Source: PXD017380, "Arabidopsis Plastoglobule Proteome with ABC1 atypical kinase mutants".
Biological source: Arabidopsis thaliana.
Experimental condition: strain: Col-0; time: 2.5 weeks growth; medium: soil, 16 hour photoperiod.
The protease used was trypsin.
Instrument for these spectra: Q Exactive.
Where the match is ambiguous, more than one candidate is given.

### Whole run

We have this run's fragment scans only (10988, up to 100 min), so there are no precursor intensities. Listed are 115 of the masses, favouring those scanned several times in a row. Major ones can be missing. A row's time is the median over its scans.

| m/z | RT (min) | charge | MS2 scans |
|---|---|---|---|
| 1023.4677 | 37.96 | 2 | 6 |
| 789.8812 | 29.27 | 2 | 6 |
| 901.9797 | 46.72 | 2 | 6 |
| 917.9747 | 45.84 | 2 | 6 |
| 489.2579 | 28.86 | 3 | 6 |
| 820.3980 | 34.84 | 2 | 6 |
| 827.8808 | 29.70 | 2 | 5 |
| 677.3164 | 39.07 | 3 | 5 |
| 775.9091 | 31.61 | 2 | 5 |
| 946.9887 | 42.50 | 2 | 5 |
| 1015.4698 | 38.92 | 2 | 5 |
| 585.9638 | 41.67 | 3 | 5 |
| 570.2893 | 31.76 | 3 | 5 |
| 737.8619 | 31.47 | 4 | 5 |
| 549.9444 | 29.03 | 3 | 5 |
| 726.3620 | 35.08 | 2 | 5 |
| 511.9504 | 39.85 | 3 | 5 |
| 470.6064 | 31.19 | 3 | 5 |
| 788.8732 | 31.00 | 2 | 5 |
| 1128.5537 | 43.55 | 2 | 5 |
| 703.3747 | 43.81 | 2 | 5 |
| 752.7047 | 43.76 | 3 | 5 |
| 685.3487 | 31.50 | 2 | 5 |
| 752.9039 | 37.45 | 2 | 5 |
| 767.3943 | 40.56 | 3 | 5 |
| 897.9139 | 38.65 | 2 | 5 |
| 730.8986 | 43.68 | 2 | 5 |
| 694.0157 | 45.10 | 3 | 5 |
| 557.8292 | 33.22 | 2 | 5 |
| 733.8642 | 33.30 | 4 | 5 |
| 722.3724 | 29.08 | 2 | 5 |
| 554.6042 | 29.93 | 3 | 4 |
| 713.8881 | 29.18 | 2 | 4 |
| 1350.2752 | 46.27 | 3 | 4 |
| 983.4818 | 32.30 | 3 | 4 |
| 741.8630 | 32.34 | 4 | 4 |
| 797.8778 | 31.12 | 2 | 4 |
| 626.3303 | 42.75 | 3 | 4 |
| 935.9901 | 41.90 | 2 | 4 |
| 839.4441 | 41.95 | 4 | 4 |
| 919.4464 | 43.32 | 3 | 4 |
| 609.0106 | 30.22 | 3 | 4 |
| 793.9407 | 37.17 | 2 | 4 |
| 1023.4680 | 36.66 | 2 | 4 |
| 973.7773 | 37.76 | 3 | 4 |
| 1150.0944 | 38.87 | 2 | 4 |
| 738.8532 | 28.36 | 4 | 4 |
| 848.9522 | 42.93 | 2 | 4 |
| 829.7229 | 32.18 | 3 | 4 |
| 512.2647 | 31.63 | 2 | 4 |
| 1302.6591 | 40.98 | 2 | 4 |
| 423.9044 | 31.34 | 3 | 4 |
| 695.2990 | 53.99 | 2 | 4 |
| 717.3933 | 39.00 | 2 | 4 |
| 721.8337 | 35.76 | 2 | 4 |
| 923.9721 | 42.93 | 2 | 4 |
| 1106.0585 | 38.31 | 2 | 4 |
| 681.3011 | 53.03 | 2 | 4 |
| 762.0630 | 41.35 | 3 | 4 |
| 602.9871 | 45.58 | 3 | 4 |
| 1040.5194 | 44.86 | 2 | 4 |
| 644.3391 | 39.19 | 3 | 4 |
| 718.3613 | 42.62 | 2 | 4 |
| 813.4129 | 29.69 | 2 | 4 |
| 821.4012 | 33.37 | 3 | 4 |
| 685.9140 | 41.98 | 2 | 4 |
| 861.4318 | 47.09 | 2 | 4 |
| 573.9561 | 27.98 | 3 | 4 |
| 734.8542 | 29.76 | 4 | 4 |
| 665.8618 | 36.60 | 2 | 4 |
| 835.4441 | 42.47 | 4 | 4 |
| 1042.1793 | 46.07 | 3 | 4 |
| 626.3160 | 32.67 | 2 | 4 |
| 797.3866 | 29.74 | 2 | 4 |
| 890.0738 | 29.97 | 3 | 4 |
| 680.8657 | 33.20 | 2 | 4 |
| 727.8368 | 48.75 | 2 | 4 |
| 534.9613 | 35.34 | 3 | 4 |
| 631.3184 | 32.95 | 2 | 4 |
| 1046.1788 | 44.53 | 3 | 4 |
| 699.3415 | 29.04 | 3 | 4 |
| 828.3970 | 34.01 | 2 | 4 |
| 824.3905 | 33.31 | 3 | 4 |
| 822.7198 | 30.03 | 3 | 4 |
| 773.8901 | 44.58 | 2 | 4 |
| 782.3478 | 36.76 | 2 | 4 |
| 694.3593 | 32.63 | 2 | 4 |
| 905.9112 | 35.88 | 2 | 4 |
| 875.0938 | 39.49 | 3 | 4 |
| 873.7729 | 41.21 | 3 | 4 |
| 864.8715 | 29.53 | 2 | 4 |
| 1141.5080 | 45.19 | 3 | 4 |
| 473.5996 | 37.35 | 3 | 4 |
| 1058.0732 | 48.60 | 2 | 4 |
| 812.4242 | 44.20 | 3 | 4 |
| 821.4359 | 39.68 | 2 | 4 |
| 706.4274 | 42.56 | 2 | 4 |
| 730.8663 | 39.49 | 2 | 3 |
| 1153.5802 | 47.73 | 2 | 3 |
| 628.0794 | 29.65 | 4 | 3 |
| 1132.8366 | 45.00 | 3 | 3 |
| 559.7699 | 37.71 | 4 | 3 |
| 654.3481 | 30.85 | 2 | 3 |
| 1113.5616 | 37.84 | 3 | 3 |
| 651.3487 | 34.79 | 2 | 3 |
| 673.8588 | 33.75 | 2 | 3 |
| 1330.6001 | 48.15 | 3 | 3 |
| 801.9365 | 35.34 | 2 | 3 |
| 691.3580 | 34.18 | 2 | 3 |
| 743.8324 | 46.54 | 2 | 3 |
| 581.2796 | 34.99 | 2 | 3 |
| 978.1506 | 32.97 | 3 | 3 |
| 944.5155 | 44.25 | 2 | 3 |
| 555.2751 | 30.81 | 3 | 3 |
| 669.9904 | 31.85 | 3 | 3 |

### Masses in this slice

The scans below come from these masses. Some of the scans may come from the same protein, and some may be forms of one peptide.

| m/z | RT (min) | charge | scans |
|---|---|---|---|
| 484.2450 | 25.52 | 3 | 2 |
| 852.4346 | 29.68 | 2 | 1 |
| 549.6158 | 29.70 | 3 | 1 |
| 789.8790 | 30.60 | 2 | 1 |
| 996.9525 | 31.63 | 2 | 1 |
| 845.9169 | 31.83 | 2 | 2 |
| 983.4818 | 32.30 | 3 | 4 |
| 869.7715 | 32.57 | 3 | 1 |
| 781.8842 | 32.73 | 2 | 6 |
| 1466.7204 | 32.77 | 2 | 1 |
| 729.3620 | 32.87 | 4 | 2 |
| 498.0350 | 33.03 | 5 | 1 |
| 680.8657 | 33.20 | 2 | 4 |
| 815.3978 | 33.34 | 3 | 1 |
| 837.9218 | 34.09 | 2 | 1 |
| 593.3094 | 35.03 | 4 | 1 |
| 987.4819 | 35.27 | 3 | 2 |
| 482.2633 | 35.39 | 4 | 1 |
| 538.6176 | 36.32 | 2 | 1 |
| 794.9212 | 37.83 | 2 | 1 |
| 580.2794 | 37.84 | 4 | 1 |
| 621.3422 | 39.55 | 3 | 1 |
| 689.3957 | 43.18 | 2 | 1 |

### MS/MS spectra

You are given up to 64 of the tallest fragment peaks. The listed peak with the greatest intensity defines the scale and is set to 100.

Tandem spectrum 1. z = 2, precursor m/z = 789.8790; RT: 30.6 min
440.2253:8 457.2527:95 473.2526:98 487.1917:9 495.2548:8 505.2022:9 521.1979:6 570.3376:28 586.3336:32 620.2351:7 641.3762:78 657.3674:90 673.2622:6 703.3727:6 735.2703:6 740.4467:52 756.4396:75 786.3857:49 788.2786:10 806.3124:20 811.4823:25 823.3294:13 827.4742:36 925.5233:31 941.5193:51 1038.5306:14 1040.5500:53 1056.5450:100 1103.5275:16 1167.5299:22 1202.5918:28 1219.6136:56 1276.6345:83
Peaks accounted for: 473.2526 y5 | 586.3336 y6 +L | 657.3674 y7 +A | 756.4396 y8 +V | 827.4742 y9 +A | 941.5193 y10 +N | 1056.5450 y11 +D | 1219.6136 y12 +Y | 1276.6345 y13 +G | 823.3294 b9 | 1038.5306 y11-H2O | 1202.5918 y12-NH3 | 505.2022 b6-H2O | 620.2351 b7-H2O | 735.2703 b8-NH3
Peptide call: GGSTGYDNAVALP[Oxidation]AGGR 0.45

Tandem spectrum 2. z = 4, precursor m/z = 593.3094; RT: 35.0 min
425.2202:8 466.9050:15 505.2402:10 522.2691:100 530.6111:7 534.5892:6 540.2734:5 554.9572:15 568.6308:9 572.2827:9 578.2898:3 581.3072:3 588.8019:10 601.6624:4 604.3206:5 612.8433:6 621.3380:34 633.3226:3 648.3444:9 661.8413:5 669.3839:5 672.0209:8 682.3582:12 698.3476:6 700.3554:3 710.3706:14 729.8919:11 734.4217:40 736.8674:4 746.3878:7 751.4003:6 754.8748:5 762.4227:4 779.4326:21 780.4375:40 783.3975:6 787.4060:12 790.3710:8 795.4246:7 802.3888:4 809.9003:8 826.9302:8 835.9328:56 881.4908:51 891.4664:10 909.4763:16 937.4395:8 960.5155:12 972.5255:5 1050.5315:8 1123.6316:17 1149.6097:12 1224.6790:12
Peaks accounted for: 425.2202 y3 +SYR | 522.2691 y4 +P | 621.3380 y5 +V | 734.4217 y6 +L | 881.4908 y7 +F | 1123.6316 y9 +GK[Carbamidomethyl] | 1224.6790 y10 +T | 612.8433 y10^2+ | 729.8919 y12^2+ +SF | 787.4060 y13^2+ +D | 835.9328 y14^2+ +P | 648.3444 y17^3+ +SGK | 672.0209 y18^3+ +A | 505.2402 y4-NH3 | 826.9302 y14-H2O^2+ | 891.4664 y15-NH3^2+ | 682.3582 b7-H2O | 809.9003 b15-H2O^2+ | 588.8019 p-H2O^4+
Peptide call: QLDASGKPDSFTGK[Carbamidomethyl]FLVPSYR 0.75

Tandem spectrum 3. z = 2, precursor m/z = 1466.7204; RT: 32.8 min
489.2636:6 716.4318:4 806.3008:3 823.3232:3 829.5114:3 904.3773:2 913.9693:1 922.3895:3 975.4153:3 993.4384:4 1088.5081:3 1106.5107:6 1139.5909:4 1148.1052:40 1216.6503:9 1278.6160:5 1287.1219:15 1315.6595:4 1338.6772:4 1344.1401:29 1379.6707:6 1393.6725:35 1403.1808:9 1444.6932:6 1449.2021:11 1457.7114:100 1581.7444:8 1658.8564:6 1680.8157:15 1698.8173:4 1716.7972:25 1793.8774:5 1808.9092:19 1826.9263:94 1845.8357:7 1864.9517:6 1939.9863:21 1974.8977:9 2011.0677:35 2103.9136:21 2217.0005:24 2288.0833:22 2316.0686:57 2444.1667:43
Peaks accounted for: 489.2636 y4 | 716.4318 y6 +VK | 829.5114 y7 +L | 1216.6503 y10 +EEE | 1658.8564 y15 | 1826.9263 y17 +PA | 913.9693 y17^2+ | 1939.9863 y18 +L | 2011.0677 y19 +A | 1148.1052 y22^2+ +NAV | 1315.6595 y25^2+ +GYD | 823.3232 b9 | 922.3895 b10 +V | 993.4384 b11 +A | 1106.5107 b12 +L | 1716.7972 b19 | 1845.8357 b20 +E | 1974.8977 b21 +E | 2103.9136 b22 +E | 2217.0005 b23 +L | 2316.0686 b24 +V | 2444.1667 b25 +K | 1287.1219 b26^2+ +E | 1344.1401 b27^2+ +N | 1393.6725 b28^2+ +V | 1808.9092 y17-H2O | 1139.5909 y22-NH3^2+ | 806.3008 b9-NH3 | 904.3773 b10-H2O | 975.4153 b11-H2O | 1088.5081 b12-H2O | 1278.6160 b26-NH3^2+ | 2288.0833 a24 | 1457.7114 p-H2O^2+
Peptide call: GGSTGYDNAVALPAGGRGDEEELVKENVK 0.99

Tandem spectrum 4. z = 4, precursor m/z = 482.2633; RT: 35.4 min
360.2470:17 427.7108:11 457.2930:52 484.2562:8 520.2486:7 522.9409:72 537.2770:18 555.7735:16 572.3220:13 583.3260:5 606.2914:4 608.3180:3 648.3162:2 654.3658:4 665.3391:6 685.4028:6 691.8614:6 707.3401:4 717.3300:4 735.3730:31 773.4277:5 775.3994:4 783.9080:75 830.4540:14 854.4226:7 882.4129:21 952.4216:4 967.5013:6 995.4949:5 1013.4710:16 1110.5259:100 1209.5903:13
Peaks accounted for: 457.2930 y4 | 572.3220 y5 +D | 685.4028 y6 +L | 691.8614 y12^2+ | 522.9409 y14^3+ +PS | 735.3730 b13^2+ | 783.9080 b14^2+ +P | 775.3994 b14-NH3^2+ | 648.3162 internal PSYRGS
Peptide call: FLVPSYRGSSFLDPKGR 0.90

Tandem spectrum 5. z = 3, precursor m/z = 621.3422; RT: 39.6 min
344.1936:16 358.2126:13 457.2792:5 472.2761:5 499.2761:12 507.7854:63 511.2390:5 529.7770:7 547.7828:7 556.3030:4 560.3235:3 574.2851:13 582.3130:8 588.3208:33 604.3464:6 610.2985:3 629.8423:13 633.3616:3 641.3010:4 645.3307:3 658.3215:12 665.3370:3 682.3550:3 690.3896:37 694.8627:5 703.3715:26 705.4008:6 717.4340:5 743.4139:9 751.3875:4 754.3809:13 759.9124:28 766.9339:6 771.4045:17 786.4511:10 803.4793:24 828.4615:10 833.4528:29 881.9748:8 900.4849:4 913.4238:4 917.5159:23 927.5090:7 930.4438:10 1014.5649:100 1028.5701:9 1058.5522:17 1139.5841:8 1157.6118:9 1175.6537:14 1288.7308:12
Peaks accounted for: 574.2851 y6 | 930.4438 y9 +QLD | 1058.5522 y10 +K | 529.7770 y10^2+ | 1157.6118 y11 +V | 629.8423 y12^2+ +T | 703.3715 y13^2+ +F | 759.9124 y14^2+ +L | 833.4528 y15^2+ +F | 881.9748 y16^2+ +P | 588.3208 y16^3+ | 344.1936 b3 +VPF | 457.2792 b4 +L | 604.3464 b5 +F | 705.4008 b6 +T | 1288.7308 b11 | 913.4238 y9-NH3 | 1139.5841 y11-H2O | 694.8627 y13-NH3^2+ | 751.3875 y14-NH3^2+ | 786.4511 b7-H2O | 743.4139 b14-H2O^2+ | 358.2126 internal PFL
Peptide call: VPFLFTVKQLDASGKPD 0.98

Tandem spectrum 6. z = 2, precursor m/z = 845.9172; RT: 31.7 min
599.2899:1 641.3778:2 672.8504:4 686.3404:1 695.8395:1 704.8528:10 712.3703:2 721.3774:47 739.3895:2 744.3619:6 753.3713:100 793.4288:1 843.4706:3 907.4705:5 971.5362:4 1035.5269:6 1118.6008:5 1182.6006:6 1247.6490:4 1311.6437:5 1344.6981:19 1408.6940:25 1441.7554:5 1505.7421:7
Peaks accounted for: 793.4288 y6 | 907.4705 y7 +N | 1035.5269 y8 +Q | 1182.6006 y9 +F | 1311.6437 y10 +E | 1408.6940 y11 +P | 704.8528 y11^2+ | 1505.7421 y12 +P | 753.3713 y12^2+ | 843.4706 y7-CH4SO | 971.5362 y8-CH4SO | 1118.6008 y9-CH4SO | 1247.6490 y10-CH4SO | 1344.6981 y11-CH4SO | 672.8504 y11-CH4SO^2+ | 695.8395 y11-H2O^2+ | 1441.7554 y12-CH4SO | 721.3774 y12-CH4SO^2+ | 744.3619 y12-H2O^2+
Peptide call: NAPPEFQNTK[Formyl]LM[Oxidation]TR 0.50 / NAPPEFQNT[Formyl]KLM[Oxidation]TR 0.20 / NAPPEFQNTKLM[Oxidation]T[Formyl]R 0.20

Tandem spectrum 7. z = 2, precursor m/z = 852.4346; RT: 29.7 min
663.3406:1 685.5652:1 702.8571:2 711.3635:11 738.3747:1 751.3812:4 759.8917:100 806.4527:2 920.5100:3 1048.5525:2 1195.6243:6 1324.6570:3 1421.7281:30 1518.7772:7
Peaks accounted for: 806.4527 y6 | 920.5100 y7 +N | 1048.5525 y8 +Q | 1195.6243 y9 +F | 1324.6570 y10 +E | 1421.7281 y11 +P | 711.3635 y11^2+ | 1518.7772 y12 +P | 759.8917 y12^2+ | 702.8571 y11-NH3^2+ | 751.3812 y12-NH3^2+
Peptide call: NAPPEFQNTK[Carbamidomethyl]LMTR 0.65

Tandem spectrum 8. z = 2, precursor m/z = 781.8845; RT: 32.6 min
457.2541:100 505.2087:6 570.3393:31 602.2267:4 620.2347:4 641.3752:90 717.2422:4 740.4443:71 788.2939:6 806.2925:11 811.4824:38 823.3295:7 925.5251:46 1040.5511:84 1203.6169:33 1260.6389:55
Peaks accounted for: 457.2541 y5 | 570.3393 y6 +L | 641.3752 y7 +A | 740.4443 y8 +V | 811.4824 y9 +A | 925.5251 y10 +N | 1040.5511 y11 +D | 1203.6169 y12 +Y | 1260.6389 y13 +G | 823.3295 b9 | 505.2087 b6-H2O | 620.2347 b7-H2O | 806.2925 b9-NH3
Peptide call: GGSTGYDNAVALPAGGR 0.99

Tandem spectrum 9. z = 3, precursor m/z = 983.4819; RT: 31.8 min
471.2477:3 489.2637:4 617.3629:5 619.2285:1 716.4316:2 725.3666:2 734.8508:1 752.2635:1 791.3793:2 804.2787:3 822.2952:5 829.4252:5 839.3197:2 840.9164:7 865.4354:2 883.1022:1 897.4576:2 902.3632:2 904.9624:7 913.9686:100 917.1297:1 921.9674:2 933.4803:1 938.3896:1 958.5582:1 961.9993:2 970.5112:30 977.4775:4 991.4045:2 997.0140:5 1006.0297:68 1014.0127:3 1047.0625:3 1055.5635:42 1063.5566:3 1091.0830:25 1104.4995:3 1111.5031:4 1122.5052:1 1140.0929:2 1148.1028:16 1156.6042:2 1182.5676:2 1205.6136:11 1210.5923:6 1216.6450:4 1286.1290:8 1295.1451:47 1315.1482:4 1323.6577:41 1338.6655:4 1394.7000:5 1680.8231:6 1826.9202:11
Peaks accounted for: nothing assigned
Peptide call: no peptide assigned

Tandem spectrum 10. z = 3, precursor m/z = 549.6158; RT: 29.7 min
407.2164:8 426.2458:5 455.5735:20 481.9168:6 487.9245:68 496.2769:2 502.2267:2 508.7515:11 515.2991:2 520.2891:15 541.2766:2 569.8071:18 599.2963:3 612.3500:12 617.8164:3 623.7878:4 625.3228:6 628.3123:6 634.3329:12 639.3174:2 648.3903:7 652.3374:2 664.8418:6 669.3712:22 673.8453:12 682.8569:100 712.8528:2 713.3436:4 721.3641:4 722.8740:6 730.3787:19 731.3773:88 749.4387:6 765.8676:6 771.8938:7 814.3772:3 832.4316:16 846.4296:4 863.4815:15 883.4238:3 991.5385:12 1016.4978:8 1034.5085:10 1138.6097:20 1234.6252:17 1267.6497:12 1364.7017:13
Peaks accounted for: 407.2164 y3 +MTR | 520.2891 y4 +L | 648.3903 y5 +K | 749.4387 y6 +T | 863.4815 y7 +N | 991.5385 y8 +Q | 496.2769 y8^2+ | 1138.6097 y9 +F | 569.8071 y9^2+ | 1267.6497 y10 +E | 634.3329 y10^2+ | 1364.7017 y11 +P | 682.8569 y11^2+ | 455.5735 y11^3+ | 731.3773 y12^2+ +P | 487.9245 y12^3+ | 625.3228 y10-H2O^2+ | 673.8453 y11-H2O^2+ | 722.8740 y12-NH3^2+
Peptide call: NAPPEFQNTKLMTR 0.99

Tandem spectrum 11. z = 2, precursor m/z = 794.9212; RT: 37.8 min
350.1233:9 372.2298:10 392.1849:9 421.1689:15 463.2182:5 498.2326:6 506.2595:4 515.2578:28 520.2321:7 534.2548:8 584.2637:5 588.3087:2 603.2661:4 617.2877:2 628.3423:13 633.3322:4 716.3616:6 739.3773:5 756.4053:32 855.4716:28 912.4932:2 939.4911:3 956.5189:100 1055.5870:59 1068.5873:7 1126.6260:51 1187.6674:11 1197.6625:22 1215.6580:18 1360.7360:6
Peaks accounted for: 515.2578 y5 | 628.3423 y6 +L | 756.4053 y7 +Q | 855.4716 y8 +V | 956.5189 y9 +T | 1055.5870 y10 +V | 1126.6260 y11 +A | 1197.6625 y12 +A | 1360.7360 y13 +Y | 392.1849 b3 +IDY | 463.2182 b4 +A | 534.2548 b5 +A | 633.3322 b6 +V | 498.2326 y5-NH3 | 739.3773 y7-NH3 | 939.4911 y9-NH3 | 716.3616 b7-H2O | 506.2595 a5
Peptide call: IDYAAVTVQLPGGER 0.99

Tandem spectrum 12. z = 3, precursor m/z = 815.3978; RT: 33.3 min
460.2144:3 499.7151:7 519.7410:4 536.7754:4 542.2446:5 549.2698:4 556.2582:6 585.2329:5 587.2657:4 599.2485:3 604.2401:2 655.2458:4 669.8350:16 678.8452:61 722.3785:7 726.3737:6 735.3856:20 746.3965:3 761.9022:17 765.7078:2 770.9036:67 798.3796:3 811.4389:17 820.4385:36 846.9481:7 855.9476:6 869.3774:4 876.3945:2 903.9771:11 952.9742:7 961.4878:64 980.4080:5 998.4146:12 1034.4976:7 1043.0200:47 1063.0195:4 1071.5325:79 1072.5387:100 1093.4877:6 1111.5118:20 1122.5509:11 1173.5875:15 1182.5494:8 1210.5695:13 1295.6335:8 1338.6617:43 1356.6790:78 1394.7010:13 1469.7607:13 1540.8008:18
Peaks accounted for: nothing assigned
Peptide call: not identified

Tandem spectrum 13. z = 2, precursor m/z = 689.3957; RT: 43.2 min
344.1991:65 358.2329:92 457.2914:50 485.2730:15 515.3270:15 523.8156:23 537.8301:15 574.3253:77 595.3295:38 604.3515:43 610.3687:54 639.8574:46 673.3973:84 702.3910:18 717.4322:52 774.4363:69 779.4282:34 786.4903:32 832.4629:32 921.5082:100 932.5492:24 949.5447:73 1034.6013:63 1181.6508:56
Compared with scan 5, this peptide measures about 484.23 Da lighter. Recurring here: scan 5's b3 and b5. Shifted by that mass, divided by the ion's charge: that scan's y10 to 574.3253 (y5 here), y11 to 673.3973 (y6 here), y16^2+ to 639.8574 (y11^2+ here).
Peaks accounted for: 574.3253 y5 | 673.3973 y6 +V | 774.4363 y7 +T | 921.5082 y8 +F | 1034.6013 y9 +L | 1181.6508 y10 +F | 639.8574 y11^2+ +P | 344.1991 b3 +VPF | 604.3515 b5 +LF | 932.5492 b8 +TVK | 485.2730 internal KQLD
Peptide call: VPFLFTVKQLDA 0.99

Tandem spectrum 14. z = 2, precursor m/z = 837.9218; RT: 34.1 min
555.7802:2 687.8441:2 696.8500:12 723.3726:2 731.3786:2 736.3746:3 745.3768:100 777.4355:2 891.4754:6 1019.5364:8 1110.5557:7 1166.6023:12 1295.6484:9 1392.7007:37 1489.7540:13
Relative to scan 10, the neutral mass is about 28.00 Da heavier. Shifted by that mass: scan 10's y6 to 777.4355, y7 to 891.4754, y8 to 1019.5364, y9 to 1166.6023, y10 to 1295.6484.
Peaks accounted for: 777.4355 y6 | 891.4754 y7 +N | 1019.5364 y8 +Q | 1166.6023 y9 +F | 1295.6484 y10 +E | 1392.7007 y11 +P | 696.8500 y11^2+ | 1489.7540 y12 +P | 745.3768 y12^2+ | 687.8441 y11-H2O^2+ | 736.3746 y12-H2O^2+
Peptide call: NAPPEFQNTK[Formyl]LMTR 0.70 / NAPPEFQNT[Formyl]KLMTR 0.10 / NAPPEFQNTKLMT[Formyl]R 0.10

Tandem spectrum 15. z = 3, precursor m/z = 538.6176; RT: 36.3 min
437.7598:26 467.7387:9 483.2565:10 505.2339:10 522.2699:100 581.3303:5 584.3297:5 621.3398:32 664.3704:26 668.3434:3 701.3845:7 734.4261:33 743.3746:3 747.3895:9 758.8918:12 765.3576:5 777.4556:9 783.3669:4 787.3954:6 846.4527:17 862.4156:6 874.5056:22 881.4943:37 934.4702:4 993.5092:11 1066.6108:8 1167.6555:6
Peaks accounted for: 522.2699 y4 | 621.3398 y5 +V | 734.4261 y6 +L | 881.4943 y7 +F | 1066.6108 y9 +GK | 1167.6555 y10 +T | 584.3297 y10^2+ | 701.3845 y12^2+ +SF | 758.8918 y13^2+ +D | 993.5092 b9 | 862.4156 b8-H2O
Peptide call: PDSFTGKFLVPSYR 0.95

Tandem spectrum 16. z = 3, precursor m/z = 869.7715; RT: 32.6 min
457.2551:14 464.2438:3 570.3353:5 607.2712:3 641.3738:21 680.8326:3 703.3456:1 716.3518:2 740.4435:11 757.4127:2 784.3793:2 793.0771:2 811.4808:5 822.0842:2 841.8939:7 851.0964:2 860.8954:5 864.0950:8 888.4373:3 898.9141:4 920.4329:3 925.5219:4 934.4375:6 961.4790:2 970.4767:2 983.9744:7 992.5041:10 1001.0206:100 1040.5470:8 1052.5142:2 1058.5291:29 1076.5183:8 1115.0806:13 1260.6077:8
Compared with scan 8, the neutral mass is about 1044.54 Da heavier. Recurring here: that scan's y5, y6, y7, y8, y9, y10 and y11.
Peaks accounted for: 457.2551 y5 | 570.3353 y6 +L | 641.3738 y7 +A | 740.4435 y8 +V | 811.4808 y9 +A | 925.5219 y10 +N | 1040.5470 y11 +D | 888.4373 y19^2+ | 1001.0206 y21^2+ +PK | 1058.5291 y22^2+ +D | 1115.0806 y23^2+ +L | 607.2712 b6 | 784.3793 b16^2+ | 841.8939 b17^2+ +D | 898.9141 b18^2+ +N | 934.4375 b19^2+ +A | 983.9744 b20^2+ +V | 716.3518 y15-NH3^2+ | 992.5041 y21-NH3^2+ | 864.0950 p-NH3^3+
Peptide call: GSSFLDPKGRGGSTGYDNAVALPAGGR 0.90

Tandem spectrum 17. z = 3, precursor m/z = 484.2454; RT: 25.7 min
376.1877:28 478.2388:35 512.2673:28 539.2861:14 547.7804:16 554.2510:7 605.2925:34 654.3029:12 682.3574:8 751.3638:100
Peaks accounted for: 539.2861 y5 | 654.3029 y6 +D | 751.3638 y7 +P | 376.1877 y7^2+ | 512.2673 y10^2+ +SGK | 547.7804 y11^2+ +A | 605.2925 y12^2+ +D | 554.2510 b6-H2O | 682.3574 b7-H2O | 478.2388 p-H2O^3+
Peptide call: QLDASGKPDSFTGK 0.90

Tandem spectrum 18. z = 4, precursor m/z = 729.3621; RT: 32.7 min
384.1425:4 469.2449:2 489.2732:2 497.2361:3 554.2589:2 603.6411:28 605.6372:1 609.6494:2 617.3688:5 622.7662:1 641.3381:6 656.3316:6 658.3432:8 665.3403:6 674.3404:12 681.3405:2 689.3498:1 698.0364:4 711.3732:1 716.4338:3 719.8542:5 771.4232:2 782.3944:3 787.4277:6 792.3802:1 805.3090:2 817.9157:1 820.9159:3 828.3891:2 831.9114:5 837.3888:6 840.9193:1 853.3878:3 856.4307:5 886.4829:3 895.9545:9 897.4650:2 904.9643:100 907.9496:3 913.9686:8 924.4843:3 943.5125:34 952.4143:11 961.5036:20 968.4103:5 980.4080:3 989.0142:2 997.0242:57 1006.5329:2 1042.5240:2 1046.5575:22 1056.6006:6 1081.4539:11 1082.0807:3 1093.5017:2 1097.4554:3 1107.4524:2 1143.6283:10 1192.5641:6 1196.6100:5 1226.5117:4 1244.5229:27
Peaks accounted for: 489.2732 y4 | 617.3688 y5 +K | 716.4338 y6 +V | 820.9159 y15^2+ | 856.4307 y16^2+ +A | 904.9643 y17^2+ +P | 603.6411 y17^3+ | 961.5036 y18^2+ +L | 641.3381 y18^3+ | 997.0242 y19^2+ +A | 1046.5575 y20^2+ +V | 698.0364 y20^3+ | 1082.0807 y21^2+ +A | 1196.6100 y23^2+ +DN | 895.9545 y17-H2O^2+ | 805.3090 b9-H2O | 792.3802 b18-H2O^2+
Peptide call: GGSTGYDNAVALPAGGRGD[Dehydrated]EEELVKENVK 0.30

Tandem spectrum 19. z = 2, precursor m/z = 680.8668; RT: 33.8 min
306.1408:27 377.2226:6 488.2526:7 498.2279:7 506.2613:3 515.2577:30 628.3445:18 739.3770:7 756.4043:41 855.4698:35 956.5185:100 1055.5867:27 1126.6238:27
Against scan 11, the neutral mass is about 228.11 Da lighter. Shared peaks include that scan's y5, y6, y7, y8, y9, y10 and y11.
Peaks accounted for: 515.2577 y5 | 628.3445 y6 +L | 756.4043 y7 +Q | 855.4698 y8 +V | 956.5185 y9 +T | 1055.5867 y10 +V | 1126.6238 y11 +A | 506.2613 b5 | 498.2279 y5-NH3 | 739.3770 y7-NH3 | 488.2526 b5-H2O
Peptide call: YAAVTVQLPGGER 0.99

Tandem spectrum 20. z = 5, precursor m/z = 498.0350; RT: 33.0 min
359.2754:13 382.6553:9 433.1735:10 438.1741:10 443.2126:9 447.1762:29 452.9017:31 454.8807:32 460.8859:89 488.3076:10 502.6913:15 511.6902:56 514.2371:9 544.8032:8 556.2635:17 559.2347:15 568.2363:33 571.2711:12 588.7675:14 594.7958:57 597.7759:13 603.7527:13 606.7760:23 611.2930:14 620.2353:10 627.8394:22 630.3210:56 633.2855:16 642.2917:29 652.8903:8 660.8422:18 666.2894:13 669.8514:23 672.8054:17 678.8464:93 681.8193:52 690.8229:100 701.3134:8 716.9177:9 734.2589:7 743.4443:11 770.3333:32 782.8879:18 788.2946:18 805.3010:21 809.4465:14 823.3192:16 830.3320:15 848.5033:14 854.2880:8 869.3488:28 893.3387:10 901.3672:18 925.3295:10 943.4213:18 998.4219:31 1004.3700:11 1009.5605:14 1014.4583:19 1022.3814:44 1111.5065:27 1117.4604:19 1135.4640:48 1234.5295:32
Peaks accounted for: 488.3076 y4 | 606.7760 y11^2+ | 642.2917 y12^2+ +A | 690.8229 y13^2+ +P | 460.8859 y13^3+ | 782.8879 y15^2+ +AL | 823.3192 b9 | 597.7759 y11-H2O^2+ | 633.2855 y12-H2O^2+ | 681.8193 y13-H2O^2+ | 620.2353 b7-H2O | 805.3010 b9-H2O
Peptide call: GGSTGYDNAVALPAGGRGDEEELVK and an aluminium ion in place of three protons (+23.958 Da), position not fixed by the fragments 0.40

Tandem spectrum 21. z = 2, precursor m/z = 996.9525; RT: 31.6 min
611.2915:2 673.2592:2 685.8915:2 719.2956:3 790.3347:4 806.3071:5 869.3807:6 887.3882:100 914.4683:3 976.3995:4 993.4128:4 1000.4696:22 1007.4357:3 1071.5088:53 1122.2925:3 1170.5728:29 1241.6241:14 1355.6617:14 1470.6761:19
Compared with scan 8, the neutral mass is about 430.14 Da heavier. Shifted by that mass: that scan's y5 to 887.3882 (y9 here), y6 to 1000.4696 (y10 here), y7 to 1071.5088 (y11 here), y8 to 1170.5728 (y12 here), y9 to 1241.6241 (y13 here).
Peaks accounted for: 719.2956 y7 | 790.3347 y8 +A | 887.3882 y9 +P | 1000.4696 y10 +L | 1071.5088 y11 +A | 1170.5728 y12 +V | 1241.6241 y13 +A | 1355.6617 y14 +N | 1470.6761 y15 +D | 993.4128 b11 | 869.3807 y9-H2O | 806.3071 b9-NH3 | 976.3995 b11-NH3
Peptide call: GGSTGYDNAVALPAGGRGDEE 0.90

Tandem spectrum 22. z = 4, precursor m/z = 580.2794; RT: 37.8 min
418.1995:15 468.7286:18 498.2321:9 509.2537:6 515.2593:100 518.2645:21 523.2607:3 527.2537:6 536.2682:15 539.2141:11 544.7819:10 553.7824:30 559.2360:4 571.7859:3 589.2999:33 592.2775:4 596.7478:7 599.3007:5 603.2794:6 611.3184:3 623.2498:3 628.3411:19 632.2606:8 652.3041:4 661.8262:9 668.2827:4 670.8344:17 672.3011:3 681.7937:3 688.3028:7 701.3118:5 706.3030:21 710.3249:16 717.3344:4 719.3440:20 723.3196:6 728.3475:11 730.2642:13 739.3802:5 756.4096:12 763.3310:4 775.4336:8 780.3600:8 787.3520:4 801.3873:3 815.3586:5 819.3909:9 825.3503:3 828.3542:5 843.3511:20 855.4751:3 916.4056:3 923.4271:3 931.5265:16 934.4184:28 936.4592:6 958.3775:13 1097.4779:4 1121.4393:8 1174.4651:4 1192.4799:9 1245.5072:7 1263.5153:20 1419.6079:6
Relative to scan 11, the neutral mass is about 729.26 Da heavier. Shared peaks include that scan's y5, y6, y7 and y8. Moved by the same mass: scan 11's b3 to 1121.4393 (b9 here), b4 to 1192.4799 (b10 here), b5 to 1263.5153 (b11 here).
Peaks accounted for: 515.2593 y5 | 628.3411 y6 +L | 756.4096 y7 +Q | 855.4751 y8 +V | 730.2642 b6 | 843.3511 b7 +I | 958.3775 b8 +D | 1121.4393 b9 +Y | 1192.4799 b10 +A | 596.7478 b10^2+ | 1263.5153 b11 +A | 632.2606 b11^2+ | 681.7937 b12^2+ +V | 498.2321 y5-NH3 | 611.3184 y6-NH3 | 739.3802 y7-NH3 | 936.4592 y18-H2O^2+ | 1174.4651 b10-H2O | 1245.5072 b11-H2O | 623.2498 b11-H2O^2+ | 723.3196 b13-H2O^2+ | 815.3586 a7
Peptide call: FKEEDGIDYAAVTVQLPGGER, carrying an aluminium ion in place of three protons (+23.958 Da) at an undetermined site 0.90

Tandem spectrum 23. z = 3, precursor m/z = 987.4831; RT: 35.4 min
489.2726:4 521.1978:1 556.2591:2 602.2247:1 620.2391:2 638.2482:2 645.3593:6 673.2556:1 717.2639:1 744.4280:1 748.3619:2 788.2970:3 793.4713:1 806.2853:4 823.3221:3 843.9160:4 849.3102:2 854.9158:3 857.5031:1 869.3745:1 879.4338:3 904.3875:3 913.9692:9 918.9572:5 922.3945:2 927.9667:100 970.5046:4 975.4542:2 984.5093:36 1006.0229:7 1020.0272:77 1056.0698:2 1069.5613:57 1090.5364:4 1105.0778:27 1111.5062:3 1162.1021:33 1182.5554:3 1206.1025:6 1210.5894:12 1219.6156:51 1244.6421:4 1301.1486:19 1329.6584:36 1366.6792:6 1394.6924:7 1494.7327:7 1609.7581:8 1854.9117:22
Against scan 3, the neutral mass is about 28.00 Da heavier. Shared peaks include that scan's b9, b10 and y4. Moved by the same mass, divided by the ion's charge: scan 3's y6 to 744.4280, y10 to 1244.6421, y17 to 1854.9117, y17^2+ to 927.9667, y22^2+ to 1162.1021.
Peaks accounted for: 489.2726 y4 | 645.3593 y5 +K[Formyl] | 744.4280 y6 +V | 1244.6421 y10 | 843.9160 y15^2+ | 879.4338 y16^2+ +A | 1854.9117 y17 +P | 927.9667 y17^2+ | 984.5093 y18^2+ +L | 1020.0272 y19^2+ +A | 1069.5613 y20^2+ +V | 1105.0778 y21^2+ +A | 1162.1021 y22^2+ +N | 1219.6156 y23^2+ +D | 1301.1486 y24^2+ +Y | 1329.6584 y25^2+ +G | 638.2482 b7 | 823.3221 b9 +NA | 922.3945 b10 +V | 918.9572 y17-H2O^2+ | 620.2391 b7-H2O | 904.3875 b10-H2O
Peptide call: GGSTGYDNAVALPAGGRGDEEELVK[Formyl]ENVK 0.85

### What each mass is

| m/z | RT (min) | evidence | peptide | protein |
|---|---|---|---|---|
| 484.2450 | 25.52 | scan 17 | QLDASGKPDSFTGK | PSBO1 |
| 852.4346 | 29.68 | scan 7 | NAPPEFQNTK[Carbamidomethyl]LMTR (uncertain) | PSBO1, if the peptide is right |
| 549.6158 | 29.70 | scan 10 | NAPPEFQNTKLMTR | PSBO1 |
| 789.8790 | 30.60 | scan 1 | GGSTGYDNAVALP[Oxidation]AGGR (only a guess) | PSBO1 (or a close relative), if the peptide is right |
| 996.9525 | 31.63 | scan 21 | GGSTGYDNAVALPAGGRGDEE | PSBO1 (or a close relative) |
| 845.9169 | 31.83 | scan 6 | NAPPEFQNTK[Formyl]LM[Oxidation]TR (site uncertain) | PSBO1 |
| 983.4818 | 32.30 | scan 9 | unlabelled | - |
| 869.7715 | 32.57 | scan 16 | GSSFLDPKGRGGSTGYDNAVALPAGGR | PSBO1 (or a close relative) |
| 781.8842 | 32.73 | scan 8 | GGSTGYDNAVALPAGGR | PSBO1 (or a close relative) |
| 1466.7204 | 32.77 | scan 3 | GGSTGYDNAVALPAGGRGDEEELVKENVK | PSBO1 |
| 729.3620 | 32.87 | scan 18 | GGSTGYDNAVALPAGGRGD[Dehydrated]EEELVKENVK (only a guess) | PSBO1, if the peptide is right |
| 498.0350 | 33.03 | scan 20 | GGSTGYDNAVALPAGGRGDEEELVK with an aluminium ion in place of three protons (+23.958 Da) (unlocalised) (only a guess) | PSBO1, if the peptide is right |
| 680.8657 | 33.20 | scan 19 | YAAVTVQLPGGER | PSBO1 (or a close relative) |
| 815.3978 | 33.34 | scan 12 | unlabelled | - |
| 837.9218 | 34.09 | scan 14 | NAPPEFQNTK[Formyl]LMTR (site uncertain) | PSBO1 |
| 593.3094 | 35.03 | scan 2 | QLDASGKPDSFTGK[Carbamidomethyl]FLVPSYR (uncertain) | PSBO1, if the peptide is right |
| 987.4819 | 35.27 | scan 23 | GGSTGYDNAVALPAGGRGDEEELVK[Formyl]ENVK | PSBO1 |
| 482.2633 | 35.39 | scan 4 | FLVPSYRGSSFLDPKGR | PSBO1 (or a close relative) |
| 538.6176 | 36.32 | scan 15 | PDSFTGKFLVPSYR | PSBO1 |
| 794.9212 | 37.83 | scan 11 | IDYAAVTVQLPGGER | PSBO1 (or a close relative) |
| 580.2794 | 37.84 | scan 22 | FKEEDGIDYAAVTVQLPGGER with an aluminium ion in place of three protons (+23.958 Da); the site is not settled | PSBO1 (or a close relative) |
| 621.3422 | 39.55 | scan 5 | VPFLFTVKQLDASGKPD | PSBO1 |
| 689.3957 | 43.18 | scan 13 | VPFLFTVKQLDA | PSBO1 |

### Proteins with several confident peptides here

- Scans 3, 4, 5, 6, 8, 10, 11, 13, 14, 15, 16, 17, 19, 21, 22 and 23: 13 peptides of Oxygen-evolving enhancer protein 1-1, chloroplastic (PSBO1, P23321). These scans cover residues 153-166 and 188-276 of its 332 residues. 7 of the peptides could also come from a close relative. Scans 1, 2, 7, 18 and 20 may belong here too.